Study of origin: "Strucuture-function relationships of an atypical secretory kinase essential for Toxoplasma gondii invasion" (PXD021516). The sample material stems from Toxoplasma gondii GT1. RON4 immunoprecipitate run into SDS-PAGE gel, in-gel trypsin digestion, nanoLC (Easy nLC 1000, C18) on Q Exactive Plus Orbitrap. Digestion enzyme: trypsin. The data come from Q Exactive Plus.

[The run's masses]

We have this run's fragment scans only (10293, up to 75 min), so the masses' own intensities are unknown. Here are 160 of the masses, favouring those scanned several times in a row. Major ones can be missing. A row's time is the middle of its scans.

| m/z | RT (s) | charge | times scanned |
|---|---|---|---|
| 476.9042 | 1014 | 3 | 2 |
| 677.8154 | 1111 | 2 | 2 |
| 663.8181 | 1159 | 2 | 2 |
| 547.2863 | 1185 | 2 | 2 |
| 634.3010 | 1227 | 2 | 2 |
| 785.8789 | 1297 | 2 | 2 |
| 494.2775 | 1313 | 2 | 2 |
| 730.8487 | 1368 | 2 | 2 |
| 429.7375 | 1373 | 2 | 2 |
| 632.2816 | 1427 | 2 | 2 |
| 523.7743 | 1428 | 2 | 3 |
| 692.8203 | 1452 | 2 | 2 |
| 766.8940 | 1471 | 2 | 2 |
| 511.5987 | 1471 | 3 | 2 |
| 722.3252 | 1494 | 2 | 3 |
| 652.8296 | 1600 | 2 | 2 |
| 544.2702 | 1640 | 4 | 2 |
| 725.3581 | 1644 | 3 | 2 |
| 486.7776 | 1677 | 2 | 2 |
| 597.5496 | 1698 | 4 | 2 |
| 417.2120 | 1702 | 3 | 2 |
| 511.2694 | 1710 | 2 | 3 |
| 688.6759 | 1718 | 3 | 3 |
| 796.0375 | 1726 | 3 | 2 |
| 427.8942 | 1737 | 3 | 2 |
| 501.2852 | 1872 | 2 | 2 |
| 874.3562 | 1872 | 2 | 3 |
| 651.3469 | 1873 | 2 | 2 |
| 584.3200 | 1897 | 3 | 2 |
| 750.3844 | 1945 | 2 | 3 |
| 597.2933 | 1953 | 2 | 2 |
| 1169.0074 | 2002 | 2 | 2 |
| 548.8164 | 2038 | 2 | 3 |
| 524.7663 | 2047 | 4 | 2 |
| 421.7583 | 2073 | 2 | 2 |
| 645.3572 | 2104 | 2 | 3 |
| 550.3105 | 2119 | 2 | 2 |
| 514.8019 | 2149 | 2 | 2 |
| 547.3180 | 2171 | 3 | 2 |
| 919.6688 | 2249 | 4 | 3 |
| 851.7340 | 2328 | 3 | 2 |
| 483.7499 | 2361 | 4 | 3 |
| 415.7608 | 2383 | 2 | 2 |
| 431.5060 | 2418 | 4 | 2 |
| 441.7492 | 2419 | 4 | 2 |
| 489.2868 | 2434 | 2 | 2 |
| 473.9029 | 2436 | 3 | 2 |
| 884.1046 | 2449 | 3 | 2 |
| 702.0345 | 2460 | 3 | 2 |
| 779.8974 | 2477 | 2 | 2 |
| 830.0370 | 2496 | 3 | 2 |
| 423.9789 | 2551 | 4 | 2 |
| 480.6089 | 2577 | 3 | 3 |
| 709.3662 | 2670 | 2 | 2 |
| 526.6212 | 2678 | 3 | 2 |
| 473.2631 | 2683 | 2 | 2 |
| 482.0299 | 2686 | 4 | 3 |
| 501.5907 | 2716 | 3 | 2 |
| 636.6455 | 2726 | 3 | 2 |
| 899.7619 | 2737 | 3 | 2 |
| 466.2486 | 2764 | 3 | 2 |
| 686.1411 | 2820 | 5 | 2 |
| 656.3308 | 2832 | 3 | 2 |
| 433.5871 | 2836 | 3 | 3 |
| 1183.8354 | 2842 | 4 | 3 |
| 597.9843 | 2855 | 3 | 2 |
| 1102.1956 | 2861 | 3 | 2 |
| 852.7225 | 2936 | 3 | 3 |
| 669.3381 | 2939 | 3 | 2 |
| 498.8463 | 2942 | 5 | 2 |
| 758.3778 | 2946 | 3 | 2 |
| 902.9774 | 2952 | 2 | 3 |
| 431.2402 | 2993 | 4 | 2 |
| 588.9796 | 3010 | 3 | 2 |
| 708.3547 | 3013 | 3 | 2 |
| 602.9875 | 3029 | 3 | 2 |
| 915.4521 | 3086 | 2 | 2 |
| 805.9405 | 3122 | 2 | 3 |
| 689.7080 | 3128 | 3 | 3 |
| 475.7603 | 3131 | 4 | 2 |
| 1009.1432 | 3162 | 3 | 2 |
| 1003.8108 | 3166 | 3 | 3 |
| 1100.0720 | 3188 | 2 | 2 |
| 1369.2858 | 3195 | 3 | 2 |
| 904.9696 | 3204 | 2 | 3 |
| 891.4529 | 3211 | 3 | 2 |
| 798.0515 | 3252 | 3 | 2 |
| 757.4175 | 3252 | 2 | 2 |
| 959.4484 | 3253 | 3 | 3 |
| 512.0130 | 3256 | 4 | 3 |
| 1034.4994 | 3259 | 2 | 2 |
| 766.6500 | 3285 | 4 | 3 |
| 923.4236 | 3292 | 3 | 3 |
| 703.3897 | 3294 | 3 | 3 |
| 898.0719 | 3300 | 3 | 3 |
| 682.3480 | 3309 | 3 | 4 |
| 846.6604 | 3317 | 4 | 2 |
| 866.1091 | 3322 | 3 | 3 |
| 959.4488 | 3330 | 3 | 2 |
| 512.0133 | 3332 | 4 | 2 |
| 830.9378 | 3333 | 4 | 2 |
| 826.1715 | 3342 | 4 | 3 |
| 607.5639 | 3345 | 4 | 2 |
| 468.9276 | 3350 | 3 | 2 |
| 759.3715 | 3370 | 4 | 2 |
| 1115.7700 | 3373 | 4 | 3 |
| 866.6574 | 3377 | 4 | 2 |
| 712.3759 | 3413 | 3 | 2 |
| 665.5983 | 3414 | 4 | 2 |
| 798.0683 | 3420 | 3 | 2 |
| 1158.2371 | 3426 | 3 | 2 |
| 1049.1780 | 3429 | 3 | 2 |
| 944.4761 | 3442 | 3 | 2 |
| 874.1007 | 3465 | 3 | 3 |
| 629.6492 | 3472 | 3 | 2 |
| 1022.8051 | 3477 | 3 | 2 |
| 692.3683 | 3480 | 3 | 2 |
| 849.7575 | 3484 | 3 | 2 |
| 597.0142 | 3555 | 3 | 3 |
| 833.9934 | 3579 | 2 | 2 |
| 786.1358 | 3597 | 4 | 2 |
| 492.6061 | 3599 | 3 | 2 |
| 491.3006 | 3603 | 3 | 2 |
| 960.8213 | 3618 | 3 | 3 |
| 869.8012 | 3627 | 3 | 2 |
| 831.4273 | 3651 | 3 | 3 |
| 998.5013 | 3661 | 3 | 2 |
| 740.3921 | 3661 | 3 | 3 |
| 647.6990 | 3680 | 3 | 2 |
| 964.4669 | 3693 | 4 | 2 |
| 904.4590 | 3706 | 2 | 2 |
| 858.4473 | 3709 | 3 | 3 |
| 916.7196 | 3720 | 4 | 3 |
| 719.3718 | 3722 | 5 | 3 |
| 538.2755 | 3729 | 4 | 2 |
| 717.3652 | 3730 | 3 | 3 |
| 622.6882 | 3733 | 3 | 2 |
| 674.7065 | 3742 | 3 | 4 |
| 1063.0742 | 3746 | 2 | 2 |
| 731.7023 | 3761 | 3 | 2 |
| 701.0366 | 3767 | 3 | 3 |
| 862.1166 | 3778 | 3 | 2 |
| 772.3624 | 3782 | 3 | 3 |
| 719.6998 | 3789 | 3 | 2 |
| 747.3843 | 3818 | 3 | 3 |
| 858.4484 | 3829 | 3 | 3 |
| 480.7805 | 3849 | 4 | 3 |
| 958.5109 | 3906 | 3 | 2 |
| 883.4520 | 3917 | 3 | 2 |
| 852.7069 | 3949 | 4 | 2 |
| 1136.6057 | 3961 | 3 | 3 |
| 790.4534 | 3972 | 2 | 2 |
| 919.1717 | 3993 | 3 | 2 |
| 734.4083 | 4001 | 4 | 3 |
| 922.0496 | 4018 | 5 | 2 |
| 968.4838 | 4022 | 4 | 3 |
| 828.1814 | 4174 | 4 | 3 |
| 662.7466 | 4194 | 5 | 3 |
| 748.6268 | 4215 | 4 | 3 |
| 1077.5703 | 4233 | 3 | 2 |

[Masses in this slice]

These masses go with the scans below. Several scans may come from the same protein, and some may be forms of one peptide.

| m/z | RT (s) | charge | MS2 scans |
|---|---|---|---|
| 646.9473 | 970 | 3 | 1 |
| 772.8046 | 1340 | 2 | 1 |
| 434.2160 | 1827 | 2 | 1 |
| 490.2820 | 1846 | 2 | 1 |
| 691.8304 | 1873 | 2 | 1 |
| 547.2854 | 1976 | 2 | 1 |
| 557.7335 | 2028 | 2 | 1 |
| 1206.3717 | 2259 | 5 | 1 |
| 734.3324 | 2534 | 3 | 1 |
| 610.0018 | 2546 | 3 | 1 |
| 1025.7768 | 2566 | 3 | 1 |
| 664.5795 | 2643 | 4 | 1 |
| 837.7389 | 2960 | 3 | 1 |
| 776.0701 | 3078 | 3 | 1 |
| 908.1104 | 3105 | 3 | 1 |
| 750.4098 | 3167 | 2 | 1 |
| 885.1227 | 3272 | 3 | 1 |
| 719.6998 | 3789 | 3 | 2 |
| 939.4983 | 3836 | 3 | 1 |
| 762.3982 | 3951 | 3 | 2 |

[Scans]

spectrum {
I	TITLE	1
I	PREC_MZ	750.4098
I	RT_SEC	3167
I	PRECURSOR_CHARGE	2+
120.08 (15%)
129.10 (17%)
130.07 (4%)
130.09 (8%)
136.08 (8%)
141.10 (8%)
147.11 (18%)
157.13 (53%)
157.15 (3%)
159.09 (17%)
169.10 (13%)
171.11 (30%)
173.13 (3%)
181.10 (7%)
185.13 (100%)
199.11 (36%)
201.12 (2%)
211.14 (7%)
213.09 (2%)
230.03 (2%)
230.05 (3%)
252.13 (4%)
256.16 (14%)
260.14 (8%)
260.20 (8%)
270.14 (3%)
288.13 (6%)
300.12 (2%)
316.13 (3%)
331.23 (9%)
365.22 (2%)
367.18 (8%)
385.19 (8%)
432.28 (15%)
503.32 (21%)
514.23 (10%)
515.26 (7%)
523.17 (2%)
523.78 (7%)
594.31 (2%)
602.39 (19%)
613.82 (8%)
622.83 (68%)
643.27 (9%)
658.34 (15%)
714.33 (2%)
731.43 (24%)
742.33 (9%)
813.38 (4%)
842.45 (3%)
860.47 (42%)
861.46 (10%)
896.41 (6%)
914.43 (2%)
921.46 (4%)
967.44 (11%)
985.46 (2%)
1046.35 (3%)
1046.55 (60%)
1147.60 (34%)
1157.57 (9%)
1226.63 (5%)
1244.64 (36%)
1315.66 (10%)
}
Match: ALAPTWEEVATALK (99%)
Source protein: protein disulfide-isomerase (TGGT1_249270, S7V0F2)
Labelled peaks: 129.10 y(1)-H2O+; 130.09 y(1)-NH3+; 141.10 internal AP-CO; 147.11 y(1)+; 157.13 a(2)+; 159.09 imm. W; 169.10 internal AP; 171.11 internal VA; 181.10 internal PT-H2O; 185.13 b(2)+; 199.11 internal PT; 252.13 internal APT-H2O; 256.16 b(3)+; 260.14 internal TW-CO; 260.20 y(2)+; 270.14 internal APT; 288.13 internal TW; 316.13 internal WE; 331.23 y(3)+; 367.18 internal PTW-H2O; 385.19 internal PTW; 432.28 y(4)+; 503.32 y(5)+; 514.23 internal PTWE; 515.26 y(9)-NH3++; 523.78 y(9)++; 602.39 y(6)+; 613.82 y(11)-H2O++; 622.83 y(11)++; 643.27 internal PTWEE; 658.34 y(12)++; 731.43 y(7)+; 842.45 y(8)-H2O+; 860.47 y(8)+; 1046.55 y(9)+; 1147.60 y(10)+; 1226.63 y(11)-H2O+; 1244.64 y(11)+

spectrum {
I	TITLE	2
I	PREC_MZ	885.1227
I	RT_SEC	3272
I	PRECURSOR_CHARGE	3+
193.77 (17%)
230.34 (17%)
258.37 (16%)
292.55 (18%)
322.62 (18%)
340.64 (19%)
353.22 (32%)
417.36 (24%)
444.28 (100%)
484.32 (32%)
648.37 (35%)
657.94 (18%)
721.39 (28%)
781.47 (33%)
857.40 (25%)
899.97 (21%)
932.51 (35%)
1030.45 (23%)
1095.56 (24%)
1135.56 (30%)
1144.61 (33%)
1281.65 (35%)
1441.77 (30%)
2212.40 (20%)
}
Match: GIVTLVAVSDQSAMGEYGVQGFPTVK (60%)
Source protein: protein disulfide-isomerase (TGGT1_249270, S7V0F2), if the peptide is right
Labelled peaks: 353.22 b(4)-H2O+; 444.28 y(4)+; 484.32 b(5)+; 648.37 y(6)+; 932.51 y(9)+; 1095.56 y(10)+; 1281.65 y(12)+

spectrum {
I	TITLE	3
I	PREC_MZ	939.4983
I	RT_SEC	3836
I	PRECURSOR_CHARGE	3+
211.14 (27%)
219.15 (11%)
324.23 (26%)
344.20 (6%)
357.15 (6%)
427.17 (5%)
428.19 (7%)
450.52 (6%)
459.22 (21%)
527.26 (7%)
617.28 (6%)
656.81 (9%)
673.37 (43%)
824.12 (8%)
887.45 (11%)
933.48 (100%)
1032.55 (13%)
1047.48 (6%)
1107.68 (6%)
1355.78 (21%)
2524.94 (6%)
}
Match: FVPVFDVSLEC(cam)PAPLIVPYPMQAVK (60%)
Source protein: Alveolin domain containing intermediate filament IMC6 (TGGT1_220270, S7VPD3), if the peptide is right
Labelled peaks: 211.14 internal PL; 219.15 a(2)+; 324.23 internal PLI; 344.20 b(3)+; 428.19 internal PMQA; 459.22 internal PVFD; 527.26 internal PMQAV; 673.37 y(6)+; 933.48 y(8)+; 1032.55 y(9)+; 1355.78 y(12)+

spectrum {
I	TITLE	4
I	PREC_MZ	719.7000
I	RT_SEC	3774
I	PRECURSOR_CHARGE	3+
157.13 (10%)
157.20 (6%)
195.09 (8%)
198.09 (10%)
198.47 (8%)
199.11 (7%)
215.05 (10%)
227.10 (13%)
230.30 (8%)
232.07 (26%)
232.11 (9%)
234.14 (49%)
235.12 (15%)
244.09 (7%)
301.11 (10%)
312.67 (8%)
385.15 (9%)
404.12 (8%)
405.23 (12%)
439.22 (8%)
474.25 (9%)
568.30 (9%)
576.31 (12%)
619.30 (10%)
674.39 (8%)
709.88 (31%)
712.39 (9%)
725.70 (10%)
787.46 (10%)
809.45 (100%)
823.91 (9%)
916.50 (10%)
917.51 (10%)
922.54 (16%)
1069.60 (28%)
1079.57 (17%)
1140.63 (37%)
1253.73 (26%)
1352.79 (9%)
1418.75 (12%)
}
Match: AC(cam)GDQLC(cam)VLAFLPHILDSK (99%)
Source protein: protein disulfide-isomerase (TGGT1_249270, S7V0F2)
Labelled peaks: 232.07 b(2)+; 234.14 y(2)+; 235.12 internal PH; 244.09 internal DQ; 301.11 internal GDQ; 404.12 b(4)+; 405.23 y(7)++; 576.31 internal PHILD; 712.39 y(6)+; 809.45 y(7)+; 1069.60 y(9)+; 1140.63 y(10)+; 1253.73 y(11)+; 1352.79 y(12)+
Likely also present: HGEEGSRPTGTKPLQALATQDPELYELLREEK, charge 5, m/z 719.37; its peaks: 195.09 b(2)+; 787.46 y(6)+; 916.50 y(7)+; 1079.57 y(8)+; 1418.75 y(11)+

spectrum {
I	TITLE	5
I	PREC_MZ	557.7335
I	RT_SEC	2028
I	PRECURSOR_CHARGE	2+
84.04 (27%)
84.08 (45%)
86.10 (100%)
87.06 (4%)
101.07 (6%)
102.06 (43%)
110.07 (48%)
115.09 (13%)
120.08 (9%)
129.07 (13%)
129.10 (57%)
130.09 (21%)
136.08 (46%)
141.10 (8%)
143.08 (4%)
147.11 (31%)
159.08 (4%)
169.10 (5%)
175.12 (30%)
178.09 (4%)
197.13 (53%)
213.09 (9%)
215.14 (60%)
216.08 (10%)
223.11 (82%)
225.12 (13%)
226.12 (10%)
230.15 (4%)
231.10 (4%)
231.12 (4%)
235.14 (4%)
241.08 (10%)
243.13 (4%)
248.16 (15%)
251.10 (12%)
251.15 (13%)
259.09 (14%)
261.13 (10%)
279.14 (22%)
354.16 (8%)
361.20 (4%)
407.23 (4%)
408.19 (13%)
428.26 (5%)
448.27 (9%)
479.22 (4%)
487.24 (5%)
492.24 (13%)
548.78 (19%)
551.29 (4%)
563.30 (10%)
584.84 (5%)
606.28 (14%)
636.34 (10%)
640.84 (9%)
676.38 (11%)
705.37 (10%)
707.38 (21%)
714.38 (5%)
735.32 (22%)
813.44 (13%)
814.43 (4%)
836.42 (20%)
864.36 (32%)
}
Match: SYEENMWR (99%)
Source protein: Alveolin domain containing intermediate filament IMC6 (TGGT1_220270, S7VPD3)
Labelled peaks: 84.04 imm. E-H2O; 87.06 imm. N; 102.06 imm. E; 136.08 imm. Y; 175.12 y(1)+; 223.11 a(2)+; 251.10 b(2)+; 361.20 y(2)+; 492.24 y(3)+; 606.28 y(4)+; 735.32 y(5)+; 864.36 y(6)+

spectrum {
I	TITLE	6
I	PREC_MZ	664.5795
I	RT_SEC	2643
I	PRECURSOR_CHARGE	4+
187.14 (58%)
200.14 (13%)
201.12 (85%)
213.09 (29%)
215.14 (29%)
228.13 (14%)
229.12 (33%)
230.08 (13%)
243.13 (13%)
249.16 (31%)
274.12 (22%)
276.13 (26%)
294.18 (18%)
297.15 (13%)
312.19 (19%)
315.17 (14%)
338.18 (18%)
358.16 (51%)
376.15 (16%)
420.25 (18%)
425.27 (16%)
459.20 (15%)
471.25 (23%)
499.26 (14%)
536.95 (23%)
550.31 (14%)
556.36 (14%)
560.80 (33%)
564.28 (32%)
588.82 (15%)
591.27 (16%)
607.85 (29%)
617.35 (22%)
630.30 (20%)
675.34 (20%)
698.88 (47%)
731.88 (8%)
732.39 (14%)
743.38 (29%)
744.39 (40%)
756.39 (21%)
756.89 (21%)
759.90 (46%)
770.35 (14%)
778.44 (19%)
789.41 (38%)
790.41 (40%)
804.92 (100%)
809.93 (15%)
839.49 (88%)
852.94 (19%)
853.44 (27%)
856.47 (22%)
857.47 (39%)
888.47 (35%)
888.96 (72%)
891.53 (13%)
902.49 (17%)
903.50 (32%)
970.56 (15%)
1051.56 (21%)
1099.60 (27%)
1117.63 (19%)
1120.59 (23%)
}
Match: FQNSIVDNEPDYLGSHPWGVRPK (90%)
Source protein: NADH-ubiquinone reductase complex 1 MLRQ subunit (TGGT1_306670, S7VQY2)
Labelled peaks: 276.13 b(2)+; 297.15 internal NSI-H2O; 315.17 internal NSI; 376.15 internal PDY; 420.25 y(7)++; 459.20 b(4)-H2O+; 536.95 y(14)+++; 556.36 y(5)+; 560.80 y(10)++; 617.35 y(11)++; 698.88 y(12)++; 756.39 y(13)++; 756.89 y(13)++ isotope; 804.92 y(14)++; 839.49 y(7)+; 1120.59 y(10)+

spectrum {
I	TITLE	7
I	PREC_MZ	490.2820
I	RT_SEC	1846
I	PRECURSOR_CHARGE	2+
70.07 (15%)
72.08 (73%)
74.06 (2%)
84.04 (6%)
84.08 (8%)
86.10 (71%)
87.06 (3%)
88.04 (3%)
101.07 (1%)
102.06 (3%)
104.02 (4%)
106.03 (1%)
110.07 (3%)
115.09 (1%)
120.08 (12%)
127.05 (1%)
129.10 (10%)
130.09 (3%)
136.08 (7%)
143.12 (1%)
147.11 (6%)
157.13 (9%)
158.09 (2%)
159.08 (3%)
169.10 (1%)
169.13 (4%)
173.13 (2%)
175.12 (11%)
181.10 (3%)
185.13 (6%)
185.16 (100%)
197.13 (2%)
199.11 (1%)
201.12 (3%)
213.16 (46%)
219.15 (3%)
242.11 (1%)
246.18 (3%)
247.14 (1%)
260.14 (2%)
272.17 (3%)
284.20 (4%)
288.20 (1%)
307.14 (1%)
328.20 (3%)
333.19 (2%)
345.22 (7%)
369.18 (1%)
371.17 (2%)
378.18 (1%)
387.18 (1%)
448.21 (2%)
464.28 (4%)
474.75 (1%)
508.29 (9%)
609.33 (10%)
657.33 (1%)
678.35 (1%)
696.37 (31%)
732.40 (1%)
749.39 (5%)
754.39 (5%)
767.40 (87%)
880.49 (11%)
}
Match: VLASTYGIR (99%)
Source protein: protein disulfide-isomerase (TGGT1_249270, S7V0F2)
Labelled peaks: 72.08 imm. V; 74.06 imm. T; 86.10 imm. L/I; 136.08 imm. Y; 157.13 internal LA-CO; 158.09 y(1)-NH3+; 159.08 internal AS; 175.12 y(1)+; 185.13 internal LA; 185.16 a(2)+; 213.16 b(2)+; 284.20 b(3)+; 288.20 y(2)+; 328.20 y(3)-NH3+; 345.22 y(3)+; 508.29 y(4)+; 609.33 y(5)+; 678.35 y(6)-H2O+; 696.37 y(6)+; 749.39 y(7)-H2O+; 767.40 y(7)+; 880.49 y(8)+

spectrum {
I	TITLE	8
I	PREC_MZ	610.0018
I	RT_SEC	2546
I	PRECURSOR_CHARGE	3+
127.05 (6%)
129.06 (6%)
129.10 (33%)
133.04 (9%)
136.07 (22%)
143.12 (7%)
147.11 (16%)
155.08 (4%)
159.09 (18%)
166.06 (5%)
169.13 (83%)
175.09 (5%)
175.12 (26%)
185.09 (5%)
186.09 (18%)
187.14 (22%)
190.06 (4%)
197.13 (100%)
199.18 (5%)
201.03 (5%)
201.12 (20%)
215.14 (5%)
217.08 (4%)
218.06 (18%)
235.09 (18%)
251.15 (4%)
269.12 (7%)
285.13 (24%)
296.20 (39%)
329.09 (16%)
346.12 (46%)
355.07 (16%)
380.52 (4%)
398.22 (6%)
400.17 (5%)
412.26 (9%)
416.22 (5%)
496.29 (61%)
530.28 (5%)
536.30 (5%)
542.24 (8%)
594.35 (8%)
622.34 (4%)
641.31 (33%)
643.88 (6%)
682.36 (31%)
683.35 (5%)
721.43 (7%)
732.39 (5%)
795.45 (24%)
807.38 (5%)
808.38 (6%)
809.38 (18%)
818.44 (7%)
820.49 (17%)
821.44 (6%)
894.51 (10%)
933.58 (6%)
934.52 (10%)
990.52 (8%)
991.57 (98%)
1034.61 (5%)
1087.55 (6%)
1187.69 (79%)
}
Match: C(cam)GQPVVPVPVIQEIHR (99%)
Source protein: Alveolin domain containing intermediate filament IMC6 (TGGT1_220270, S7VPD3)
Labelled peaks: 133.04 a(1)+; 169.13 internal PV-CO; 175.12 y(1)+; 186.09 internal GQ; 190.06 a(2)+; 197.13 internal PV; 218.06 b(2)+; 251.15 internal IH; 296.20 internal PVV; 329.09 b(3)-NH3+; 346.12 b(3)+; 496.29 y(8)++; 536.30 y(4)-H2O+; 542.24 b(5)+; 594.35 y(10)++; 641.31 b(6)+; 643.88 y(11)++; 682.36 y(5)+; 795.45 y(6)+; 818.44 b(15)-H2O++; 894.51 y(7)+; 991.57 y(8)+; 1187.69 y(10)+

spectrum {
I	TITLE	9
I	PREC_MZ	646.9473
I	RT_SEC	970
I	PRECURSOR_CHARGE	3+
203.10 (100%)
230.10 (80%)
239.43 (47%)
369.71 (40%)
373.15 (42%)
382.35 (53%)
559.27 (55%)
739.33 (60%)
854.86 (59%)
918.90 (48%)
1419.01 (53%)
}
Match: TEAC(cam)SEDQETKTPGEEK (90%)
Source protein: RNA methyltransferase (TGGT1_285950, S7VWI5)
Labelled peaks: 203.10 y(3)++; 559.27 y(5)+; 739.33 y(13)++; 854.86 y(15)++

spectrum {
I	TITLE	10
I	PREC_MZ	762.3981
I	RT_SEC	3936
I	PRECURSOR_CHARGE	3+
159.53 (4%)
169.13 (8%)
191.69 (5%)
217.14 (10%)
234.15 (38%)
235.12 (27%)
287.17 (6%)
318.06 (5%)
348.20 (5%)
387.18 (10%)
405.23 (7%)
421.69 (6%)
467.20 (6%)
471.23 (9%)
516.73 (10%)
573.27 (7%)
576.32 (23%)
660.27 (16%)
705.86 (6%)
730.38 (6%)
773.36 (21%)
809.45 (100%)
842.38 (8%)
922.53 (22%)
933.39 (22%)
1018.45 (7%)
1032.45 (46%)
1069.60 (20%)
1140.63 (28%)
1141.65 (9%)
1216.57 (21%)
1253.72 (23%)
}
Against scan 4, the neutral mass is about 128.09 Da heavier. Recurring here: that scan's y(2)+, y(7)+, y(7)++, y(9)+, y(10)+ and y(11)+.
Match: KAC(cam)GDQLC(cam)VLAFLPHILDSK (90%)
Source protein: protein disulfide-isomerase (TGGT1_249270, S7V0F2)
Labelled peaks: 234.15 y(2)+; 235.12 internal PH; 348.20 internal LPH; 387.18 b(7)++; 405.23 y(7)++; 467.20 b(8)++; 516.73 b(9)++; 573.27 b(10)++; 660.27 b(6)+; 773.36 b(7)+; 809.45 y(7)+; 922.53 y(8)+; 933.39 b(8)+; 1032.45 b(9)+; 1069.60 y(9)+; 1140.63 y(10)+; 1216.57 b(11)+; 1253.72 y(11)+

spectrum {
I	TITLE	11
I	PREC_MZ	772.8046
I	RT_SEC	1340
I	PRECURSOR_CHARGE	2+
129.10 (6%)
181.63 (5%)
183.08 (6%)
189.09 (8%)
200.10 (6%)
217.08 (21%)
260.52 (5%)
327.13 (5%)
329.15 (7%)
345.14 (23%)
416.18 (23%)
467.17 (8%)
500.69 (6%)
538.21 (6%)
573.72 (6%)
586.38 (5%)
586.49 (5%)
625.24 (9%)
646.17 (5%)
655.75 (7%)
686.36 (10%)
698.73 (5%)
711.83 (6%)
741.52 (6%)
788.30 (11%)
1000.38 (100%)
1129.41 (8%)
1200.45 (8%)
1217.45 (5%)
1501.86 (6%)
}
Match: SEQAEPDYSAC(cam)C(cam)K (99%)
Source protein: Microtubule associated protein SPM1 (TGGT1_263520, S7UXQ8)
Labelled peaks: 129.10 y(1)-H2O+; 189.09 a(2)+; 200.10 internal QA; 217.08 b(2)+; 327.13 b(3)-H2O+; 329.15 internal EQA; 345.14 b(3)+; 416.18 b(4)+; 467.17 y(3)+; 500.69 y(8)++; 538.21 y(4)+; 625.24 y(5)+; 788.30 y(6)+; 1000.38 y(8)+; 1200.45 y(10)+

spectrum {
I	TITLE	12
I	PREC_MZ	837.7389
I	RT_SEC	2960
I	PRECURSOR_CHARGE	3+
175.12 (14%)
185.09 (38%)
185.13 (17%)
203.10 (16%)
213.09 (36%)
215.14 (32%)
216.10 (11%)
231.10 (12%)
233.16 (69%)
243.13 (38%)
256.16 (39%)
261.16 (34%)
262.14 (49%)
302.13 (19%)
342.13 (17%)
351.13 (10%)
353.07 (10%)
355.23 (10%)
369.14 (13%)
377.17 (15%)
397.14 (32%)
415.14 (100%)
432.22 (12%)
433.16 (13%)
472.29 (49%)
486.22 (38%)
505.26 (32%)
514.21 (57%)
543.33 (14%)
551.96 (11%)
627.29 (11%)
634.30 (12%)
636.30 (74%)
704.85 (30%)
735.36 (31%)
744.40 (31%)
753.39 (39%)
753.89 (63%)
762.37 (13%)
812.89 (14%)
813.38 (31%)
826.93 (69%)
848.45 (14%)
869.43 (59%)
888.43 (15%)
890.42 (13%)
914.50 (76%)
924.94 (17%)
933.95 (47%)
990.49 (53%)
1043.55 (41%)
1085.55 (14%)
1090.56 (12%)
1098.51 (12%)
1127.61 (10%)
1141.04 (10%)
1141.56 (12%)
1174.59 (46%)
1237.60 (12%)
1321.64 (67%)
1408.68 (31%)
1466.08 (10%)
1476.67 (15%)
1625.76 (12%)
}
Match: ETSDVIELTDGNFNQLVMKDDK (99%)
Source protein: protein disulfide-isomerase (TGGT1_249270, S7V0F2)
Labelled peaks: 203.10 a(2)+; 213.09 b(2)-H2O+; 231.10 b(2)+; 262.14 y(2)+; 302.13 internal SDV; 377.17 y(3)+; 415.14 b(4)-H2O+; 433.16 b(4)+; 505.26 y(4)+; 514.21 b(5)-H2O+; 627.29 b(6)-H2O+; 636.30 y(5)+; 704.85 y(12)++; 735.36 y(6)+; 762.37 y(13)++; 812.89 y(14)++; 848.45 y(7)+; 869.43 y(15)++; 924.94 y(16)-H2O++; 933.95 y(16)++; 990.49 y(17)++; 1090.56 y(9)+; 1141.04 y(20)++; 1408.68 y(12)+
Likely also present: IAAVFMEGLNSAPLSR, charge 2, m/z 838.44; its peaks: 175.12 y(1)+; 185.13 b(2)+; 256.16 b(3)+; 355.23 b(4)+; 472.29 y(4)+; 744.40 y(7)+; 914.50 y(9)+; 1043.55 y(10)+; 1174.59 y(11)+

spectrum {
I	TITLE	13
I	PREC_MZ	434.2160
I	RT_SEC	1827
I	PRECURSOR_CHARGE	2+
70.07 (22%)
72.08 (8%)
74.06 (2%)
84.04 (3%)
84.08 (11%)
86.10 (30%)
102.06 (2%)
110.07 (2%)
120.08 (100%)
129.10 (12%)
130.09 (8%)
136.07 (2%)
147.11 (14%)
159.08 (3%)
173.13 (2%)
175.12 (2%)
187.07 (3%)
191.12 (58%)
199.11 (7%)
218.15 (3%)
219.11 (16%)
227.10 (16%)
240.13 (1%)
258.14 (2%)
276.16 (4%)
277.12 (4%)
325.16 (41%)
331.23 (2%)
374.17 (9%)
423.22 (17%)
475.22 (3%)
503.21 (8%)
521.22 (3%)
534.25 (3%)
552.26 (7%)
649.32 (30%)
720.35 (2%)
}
Match: FAPEFEK (99%)
Source protein: protein disulfide-isomerase (TGGT1_249270, S7V0F2)
Labelled peaks: 70.07 imm. P; 84.04 imm. E-H2O; 84.08 imm. K-NH3; 102.06 imm. E; 120.08 imm. F; 129.10 y(1)-H2O+; 130.09 y(1)-NH3+; 147.11 y(1)+; 191.12 a(2)+; 199.11 internal PE-CO; 219.11 b(2)+; 227.10 internal PE; 258.14 y(2)-H2O+; 276.16 y(2)+; 277.12 internal EF; 325.16 y(5)++; 374.17 internal PEF; 423.22 y(3)+; 503.21 internal PEFE; 534.25 y(4)-H2O+; 552.26 y(4)+; 649.32 y(5)+; 720.35 y(6)+

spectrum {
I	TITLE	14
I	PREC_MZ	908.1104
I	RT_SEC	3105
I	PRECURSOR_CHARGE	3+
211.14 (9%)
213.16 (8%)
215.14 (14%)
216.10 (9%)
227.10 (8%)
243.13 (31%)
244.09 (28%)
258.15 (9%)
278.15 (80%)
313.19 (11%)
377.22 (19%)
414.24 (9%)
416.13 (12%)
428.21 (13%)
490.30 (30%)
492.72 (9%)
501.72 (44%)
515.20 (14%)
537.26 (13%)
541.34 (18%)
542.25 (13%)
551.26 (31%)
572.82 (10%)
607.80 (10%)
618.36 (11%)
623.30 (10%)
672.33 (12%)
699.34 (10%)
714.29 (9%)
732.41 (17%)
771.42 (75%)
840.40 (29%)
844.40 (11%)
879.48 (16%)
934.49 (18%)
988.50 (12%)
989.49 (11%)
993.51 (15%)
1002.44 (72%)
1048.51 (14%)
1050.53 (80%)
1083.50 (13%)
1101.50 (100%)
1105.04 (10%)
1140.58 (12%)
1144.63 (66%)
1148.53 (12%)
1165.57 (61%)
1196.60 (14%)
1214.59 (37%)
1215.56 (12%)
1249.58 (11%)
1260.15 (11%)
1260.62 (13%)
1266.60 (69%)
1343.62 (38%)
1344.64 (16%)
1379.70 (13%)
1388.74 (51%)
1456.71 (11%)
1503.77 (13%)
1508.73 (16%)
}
Match: AGSPEKETSDVIELTDGNFNQLVMK (99%)
Source protein: protein disulfide-isomerase (TGGT1_249270, S7V0F2)
Labelled peaks: 213.16 internal VI; 215.14 internal LT; 216.10 b(3)+; 227.10 internal PE; 243.13 internal IE; 258.15 internal EK; 278.15 y(2)+; 377.22 y(3)+; 490.30 y(4)+; 492.72 b(10)-H2O++; 501.72 b(10)++; 542.25 b(11)-H2O++; 551.26 b(11)++; 607.80 b(12)++; 618.36 y(5)+; 672.33 b(13)++; 699.34 b(7)+; 732.41 y(6)+; 879.48 y(7)+; 993.51 y(8)+; 1002.44 b(10)+; 1050.53 y(9)+; 1083.50 b(11)-H2O+; 1101.50 b(11)+; 1148.53 y(10)-NH3+; 1165.57 y(10)+; 1196.60 y(21)-H2O++; 1214.59 b(12)+; 1249.58 y(11)-NH3+; 1266.60 y(11)+; 1343.62 b(13)+; 1379.70 y(12)+; 1456.71 b(14)+; 1508.73 y(13)+

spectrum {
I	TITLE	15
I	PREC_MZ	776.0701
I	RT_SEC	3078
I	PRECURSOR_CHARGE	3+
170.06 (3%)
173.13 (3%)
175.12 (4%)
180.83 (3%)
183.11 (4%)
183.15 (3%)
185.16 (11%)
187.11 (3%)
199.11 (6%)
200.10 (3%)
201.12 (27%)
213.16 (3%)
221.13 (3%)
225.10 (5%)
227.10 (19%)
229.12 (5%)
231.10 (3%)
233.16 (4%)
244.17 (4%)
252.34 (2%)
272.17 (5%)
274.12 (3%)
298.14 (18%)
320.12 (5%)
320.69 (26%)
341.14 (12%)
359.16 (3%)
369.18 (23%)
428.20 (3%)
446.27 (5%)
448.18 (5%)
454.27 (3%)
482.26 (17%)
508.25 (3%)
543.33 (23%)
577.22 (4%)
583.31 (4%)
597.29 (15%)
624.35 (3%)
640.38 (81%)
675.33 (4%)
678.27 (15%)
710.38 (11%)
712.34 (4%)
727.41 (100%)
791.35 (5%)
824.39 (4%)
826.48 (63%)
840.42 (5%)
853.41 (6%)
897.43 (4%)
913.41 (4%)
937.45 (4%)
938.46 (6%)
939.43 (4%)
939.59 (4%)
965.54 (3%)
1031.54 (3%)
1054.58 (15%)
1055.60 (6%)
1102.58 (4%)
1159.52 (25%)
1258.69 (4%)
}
Match: EVPEAAITEQGFDIVSPPGTLR (99%)
Source protein: Alveolin domain containing intermediate filament IMC6 (TGGT1_220270, S7VPD3)
Labelled peaks: 175.12 y(1)+; 185.16 internal IV-CO; 187.11 internal VS; 199.11 internal PE-CO; 201.12 a(2)+; 213.16 internal IV; 227.10 internal PE; 229.12 b(2)+; 231.10 internal TE; 272.17 y(5)++; 298.14 internal PEA; 320.12 internal GFD; 320.69 y(6)++; 341.14 internal TEQ-H2O; 359.16 internal TEQ; 369.18 internal PEAA; 446.27 y(4)+; 448.18 internal QGFD; 482.26 internal PEAAI; 508.25 b(5)-H2O+; 543.33 y(5)+; 583.31 internal PEAAIT; 597.29 b(6)+; 640.38 y(6)+; 710.38 b(7)+; 727.41 y(7)+; 826.48 y(8)+; 1054.58 y(10)+; 1258.69 y(12)+

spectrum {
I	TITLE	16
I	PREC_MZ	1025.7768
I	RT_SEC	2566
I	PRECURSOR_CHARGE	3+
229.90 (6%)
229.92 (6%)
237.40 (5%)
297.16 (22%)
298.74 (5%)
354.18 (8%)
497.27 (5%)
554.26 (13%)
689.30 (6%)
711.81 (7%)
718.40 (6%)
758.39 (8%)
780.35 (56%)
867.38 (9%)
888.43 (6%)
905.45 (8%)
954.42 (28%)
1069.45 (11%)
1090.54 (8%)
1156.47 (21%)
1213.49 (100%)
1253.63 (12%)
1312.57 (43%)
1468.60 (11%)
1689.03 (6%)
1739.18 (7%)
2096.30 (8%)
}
Match: VPVNSGGFFGQC(cam)C(cam)GPAQVGSDSSPETYDR (90%)
Source protein: Alveolin domain containing intermediate filament IMC6 (TGGT1_220270, S7VPD3)
Labelled peaks: 297.16 internal PAQ; 354.18 internal GPAQ; 497.27 b(5)+; 554.26 y(4)+; 711.81 y(13)-H2O++; 758.39 b(8)+; 780.35 y(6)+; 867.38 y(7)+; 888.43 b(9)-NH3+; 905.45 b(9)+; 954.42 y(8)+; 1069.45 y(9)+; 1090.54 b(11)+; 1156.47 y(10)+; 1213.49 y(11)+; 1312.57 y(12)+

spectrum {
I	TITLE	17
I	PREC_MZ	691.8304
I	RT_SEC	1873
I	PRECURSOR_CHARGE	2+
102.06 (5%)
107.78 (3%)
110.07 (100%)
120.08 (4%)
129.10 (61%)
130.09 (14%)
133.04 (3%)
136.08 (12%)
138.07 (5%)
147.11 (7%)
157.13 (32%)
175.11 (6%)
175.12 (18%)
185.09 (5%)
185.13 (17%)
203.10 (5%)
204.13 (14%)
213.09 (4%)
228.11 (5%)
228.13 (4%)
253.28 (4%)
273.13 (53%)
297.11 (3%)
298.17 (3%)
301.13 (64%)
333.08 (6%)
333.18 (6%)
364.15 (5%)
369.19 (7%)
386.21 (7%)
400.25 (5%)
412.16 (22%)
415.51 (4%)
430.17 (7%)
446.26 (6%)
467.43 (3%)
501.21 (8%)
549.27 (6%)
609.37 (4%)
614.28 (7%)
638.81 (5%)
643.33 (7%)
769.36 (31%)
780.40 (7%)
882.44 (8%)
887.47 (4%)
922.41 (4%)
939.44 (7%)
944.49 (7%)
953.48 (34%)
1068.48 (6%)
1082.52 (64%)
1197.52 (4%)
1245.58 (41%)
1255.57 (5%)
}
Match: HYEALGYYPNR (99%)
Source protein: NADH-ubiquinone reductase complex 1 MLRQ subunit (TGGT1_306670, S7VQY2)
Labelled peaks: 102.06 imm. E; 110.07 imm. H; 136.08 imm. Y; 157.13 internal AL-CO; 175.12 y(1)+; 185.13 internal AL; 273.13 a(2)+; 301.13 b(2)+; 364.15 internal YEA; 369.19 y(3)-NH3+; 386.21 y(3)+; 412.16 b(3)-H2O+; 430.17 b(3)+; 501.21 b(4)+; 549.27 y(4)+; 614.28 b(5)+; 769.36 y(6)+; 882.44 y(7)+; 953.48 y(8)+; 1082.52 y(9)+; 1245.58 y(10)+

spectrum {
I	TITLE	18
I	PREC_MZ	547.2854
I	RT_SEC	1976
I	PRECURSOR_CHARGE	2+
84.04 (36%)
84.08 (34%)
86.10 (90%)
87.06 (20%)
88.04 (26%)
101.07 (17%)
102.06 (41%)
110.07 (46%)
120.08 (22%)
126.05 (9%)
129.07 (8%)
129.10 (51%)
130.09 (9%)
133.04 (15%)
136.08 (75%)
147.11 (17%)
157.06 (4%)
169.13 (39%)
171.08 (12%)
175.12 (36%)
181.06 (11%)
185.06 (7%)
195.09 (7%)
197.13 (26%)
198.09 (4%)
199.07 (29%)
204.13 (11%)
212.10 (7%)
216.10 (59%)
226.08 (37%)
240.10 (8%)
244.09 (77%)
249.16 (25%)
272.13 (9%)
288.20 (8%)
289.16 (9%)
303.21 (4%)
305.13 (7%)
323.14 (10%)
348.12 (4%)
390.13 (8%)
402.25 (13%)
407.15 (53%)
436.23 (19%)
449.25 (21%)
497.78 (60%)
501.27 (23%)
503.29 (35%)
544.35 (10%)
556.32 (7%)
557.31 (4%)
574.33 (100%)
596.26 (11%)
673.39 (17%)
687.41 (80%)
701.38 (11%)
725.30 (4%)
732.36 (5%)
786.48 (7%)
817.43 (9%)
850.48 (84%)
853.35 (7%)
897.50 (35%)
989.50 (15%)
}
Match: NEYLATLNR (99%)
Source protein: protein disulfide-isomerase (TGGT1_249270, S7V0F2)
Labelled peaks: 84.04 imm. E-H2O; 86.10 imm. L/I; 87.06 a(1)+; 102.06 imm. E; 136.08 imm. Y; 175.12 y(1)+; 216.10 a(2)+; 226.08 b(2)-H2O+; 244.09 b(2)+; 272.13 y(2)-NH3+; 289.16 y(2)+; 390.13 b(3)-NH3+; 402.25 y(3)+; 407.15 b(3)+; 503.29 y(4)+; 556.32 y(5)-H2O+; 557.31 y(5)-NH3+; 574.33 y(5)+; 687.41 y(6)+; 850.48 y(7)+

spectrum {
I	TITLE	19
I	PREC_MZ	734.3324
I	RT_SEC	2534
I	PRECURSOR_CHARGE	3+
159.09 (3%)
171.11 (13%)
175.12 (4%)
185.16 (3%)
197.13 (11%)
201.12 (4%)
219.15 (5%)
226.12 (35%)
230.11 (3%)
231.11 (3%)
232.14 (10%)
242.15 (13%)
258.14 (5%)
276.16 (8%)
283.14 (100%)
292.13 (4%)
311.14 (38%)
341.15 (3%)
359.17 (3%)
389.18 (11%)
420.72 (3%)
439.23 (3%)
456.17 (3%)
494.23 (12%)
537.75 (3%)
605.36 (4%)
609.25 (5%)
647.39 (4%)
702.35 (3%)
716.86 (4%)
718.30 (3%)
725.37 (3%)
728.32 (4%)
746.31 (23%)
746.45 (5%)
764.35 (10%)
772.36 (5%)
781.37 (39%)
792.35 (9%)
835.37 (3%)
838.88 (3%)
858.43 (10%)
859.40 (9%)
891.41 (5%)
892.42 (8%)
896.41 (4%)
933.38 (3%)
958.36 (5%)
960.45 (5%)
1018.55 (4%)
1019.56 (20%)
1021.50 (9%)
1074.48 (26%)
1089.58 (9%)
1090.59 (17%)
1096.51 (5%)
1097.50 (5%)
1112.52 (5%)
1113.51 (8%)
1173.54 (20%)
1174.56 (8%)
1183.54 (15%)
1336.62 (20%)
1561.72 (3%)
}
Match: YFVDDPQYVNTLHDSMEK (99%)
Source protein: NADH-ubiquinone reductase complex 1 MLRQ subunit (TGGT1_306670, S7VQY2)
Labelled peaks: 226.12 internal PQ; 258.14 y(2)-H2O+; 276.16 y(2)+; 283.14 a(2)+; 292.13 internal QY; 311.14 b(2)+; 341.15 internal DPQ; 389.18 y(3)-H2O+; 494.23 y(4)+; 537.75 y(9)++; 609.25 y(5)+; 728.32 precursor-H2O+++; 746.31 y(6)+; 772.36 y(13)-H2O++; 781.37 y(13)++; 838.88 y(14)++; 859.40 y(7)+; 896.41 y(15)++; 960.45 y(8)+; 1074.48 y(9)+; 1173.54 y(10)+; 1336.62 y(11)+; 1561.72 y(13)+

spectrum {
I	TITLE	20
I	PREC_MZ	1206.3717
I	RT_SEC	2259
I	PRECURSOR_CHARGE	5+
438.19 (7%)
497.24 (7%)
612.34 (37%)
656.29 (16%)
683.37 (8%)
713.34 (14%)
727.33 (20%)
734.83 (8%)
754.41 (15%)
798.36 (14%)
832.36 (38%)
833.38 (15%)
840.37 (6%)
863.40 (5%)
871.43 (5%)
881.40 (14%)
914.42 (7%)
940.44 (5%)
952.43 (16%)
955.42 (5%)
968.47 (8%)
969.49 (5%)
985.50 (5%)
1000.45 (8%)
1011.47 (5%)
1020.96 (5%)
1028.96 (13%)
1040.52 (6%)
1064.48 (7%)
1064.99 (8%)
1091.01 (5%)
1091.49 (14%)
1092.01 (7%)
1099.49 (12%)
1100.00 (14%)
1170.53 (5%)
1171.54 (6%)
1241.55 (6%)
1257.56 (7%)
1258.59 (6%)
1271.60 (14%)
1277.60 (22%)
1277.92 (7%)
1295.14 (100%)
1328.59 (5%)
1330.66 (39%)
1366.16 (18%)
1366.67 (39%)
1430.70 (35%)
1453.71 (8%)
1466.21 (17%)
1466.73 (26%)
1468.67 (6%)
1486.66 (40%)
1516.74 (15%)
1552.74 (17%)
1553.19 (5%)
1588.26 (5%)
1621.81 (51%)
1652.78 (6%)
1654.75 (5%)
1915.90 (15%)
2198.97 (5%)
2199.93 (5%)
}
Match: not identified

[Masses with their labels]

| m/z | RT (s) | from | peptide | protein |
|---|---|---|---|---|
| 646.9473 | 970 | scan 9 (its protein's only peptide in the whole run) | TEAC(cam)SEDQETKTPGEEK | RNA methyltransferase (S7VWI5) (rests on one peptide) |
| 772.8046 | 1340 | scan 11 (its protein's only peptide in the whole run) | SEQAEPDYSAC(cam)C(cam)K | Microtubule associated protein SPM1 (S7UXQ8) (rests on one peptide) |
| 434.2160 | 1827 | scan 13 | FAPEFEK | protein disulfide-isomerase (S7V0F2) |
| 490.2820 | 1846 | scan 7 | VLASTYGIR | protein disulfide-isomerase (S7V0F2) |
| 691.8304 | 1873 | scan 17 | HYEALGYYPNR | NADH-ubiquinone reductase complex 1 MLRQ subunit (S7VQY2) |
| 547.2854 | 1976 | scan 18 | NEYLATLNR | protein disulfide-isomerase (S7V0F2) |
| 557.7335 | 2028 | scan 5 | SYEENMWR | Alveolin domain containing intermediate filament IMC6 (S7VPD3) |
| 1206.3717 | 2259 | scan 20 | unknown | - |
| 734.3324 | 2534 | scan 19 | YFVDDPQYVNTLHDSMEK | NADH-ubiquinone reductase complex 1 MLRQ subunit (S7VQY2) |
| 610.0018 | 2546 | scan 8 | C(cam)GQPVVPVPVIQEIHR | Alveolin domain containing intermediate filament IMC6 (S7VPD3) |
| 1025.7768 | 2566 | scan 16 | VPVNSGGFFGQC(cam)C(cam)GPAQVGSDSSPETYDR | Alveolin domain containing intermediate filament IMC6 (S7VPD3) |
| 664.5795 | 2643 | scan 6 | FQNSIVDNEPDYLGSHPWGVRPK | NADH-ubiquinone reductase complex 1 MLRQ subunit (S7VQY2) |
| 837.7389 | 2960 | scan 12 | ETSDVIELTDGNFNQLVMKDDK | protein disulfide-isomerase (S7V0F2) |
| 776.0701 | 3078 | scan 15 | EVPEAAITEQGFDIVSPPGTLR | Alveolin domain containing intermediate filament IMC6 (S7VPD3) |
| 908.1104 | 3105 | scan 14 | AGSPEKETSDVIELTDGNFNQLVMK | protein disulfide-isomerase (S7V0F2) |
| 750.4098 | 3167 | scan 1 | ALAPTWEEVATALK | protein disulfide-isomerase (S7V0F2) |
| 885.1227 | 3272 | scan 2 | GIVTLVAVSDQSAMGEYGVQGFPTVK (uncertain) | protein disulfide-isomerase (S7V0F2), if the peptide is right |
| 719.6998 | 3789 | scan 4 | AC(cam)GDQLC(cam)VLAFLPHILDSK | protein disulfide-isomerase (S7V0F2) |
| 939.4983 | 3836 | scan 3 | FVPVFDVSLEC(cam)PAPLIVPYPMQAVK (uncertain) | Alveolin domain containing intermediate filament IMC6 (S7VPD3), if the peptide is right |
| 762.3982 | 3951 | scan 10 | KAC(cam)GDQLC(cam)VLAFLPHILDSK | protein disulfide-isomerase (S7V0F2) |

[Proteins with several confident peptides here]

- Scans 1, 4, 7, 10, 12, 13, 14 and 18: 8 peptides of protein disulfide-isomerase (TGGT1_249270, S7V0F2). These scans cover residues 186-192, 280-307, 324-337, 352-360, 415-434 and 439-447 of its 547 residues. Scan 2 may belong here too.
- Scans 5, 8, 15 and 16: 4 peptides of Alveolin domain containing intermediate filament IMC6 (TGGT1_220270, S7VPD3). These scans cover residues 78-114, 125-140 and 318-339 of its 444 residues. Scan 3 may belong here too.
- Scans 6, 17 and 19: 3 peptides of NADH-ubiquinone reductase complex 1 MLRQ subunit (TGGT1_306670, S7VQY2). These scans cover residues 144-166 and 184-212 of its 220 residues.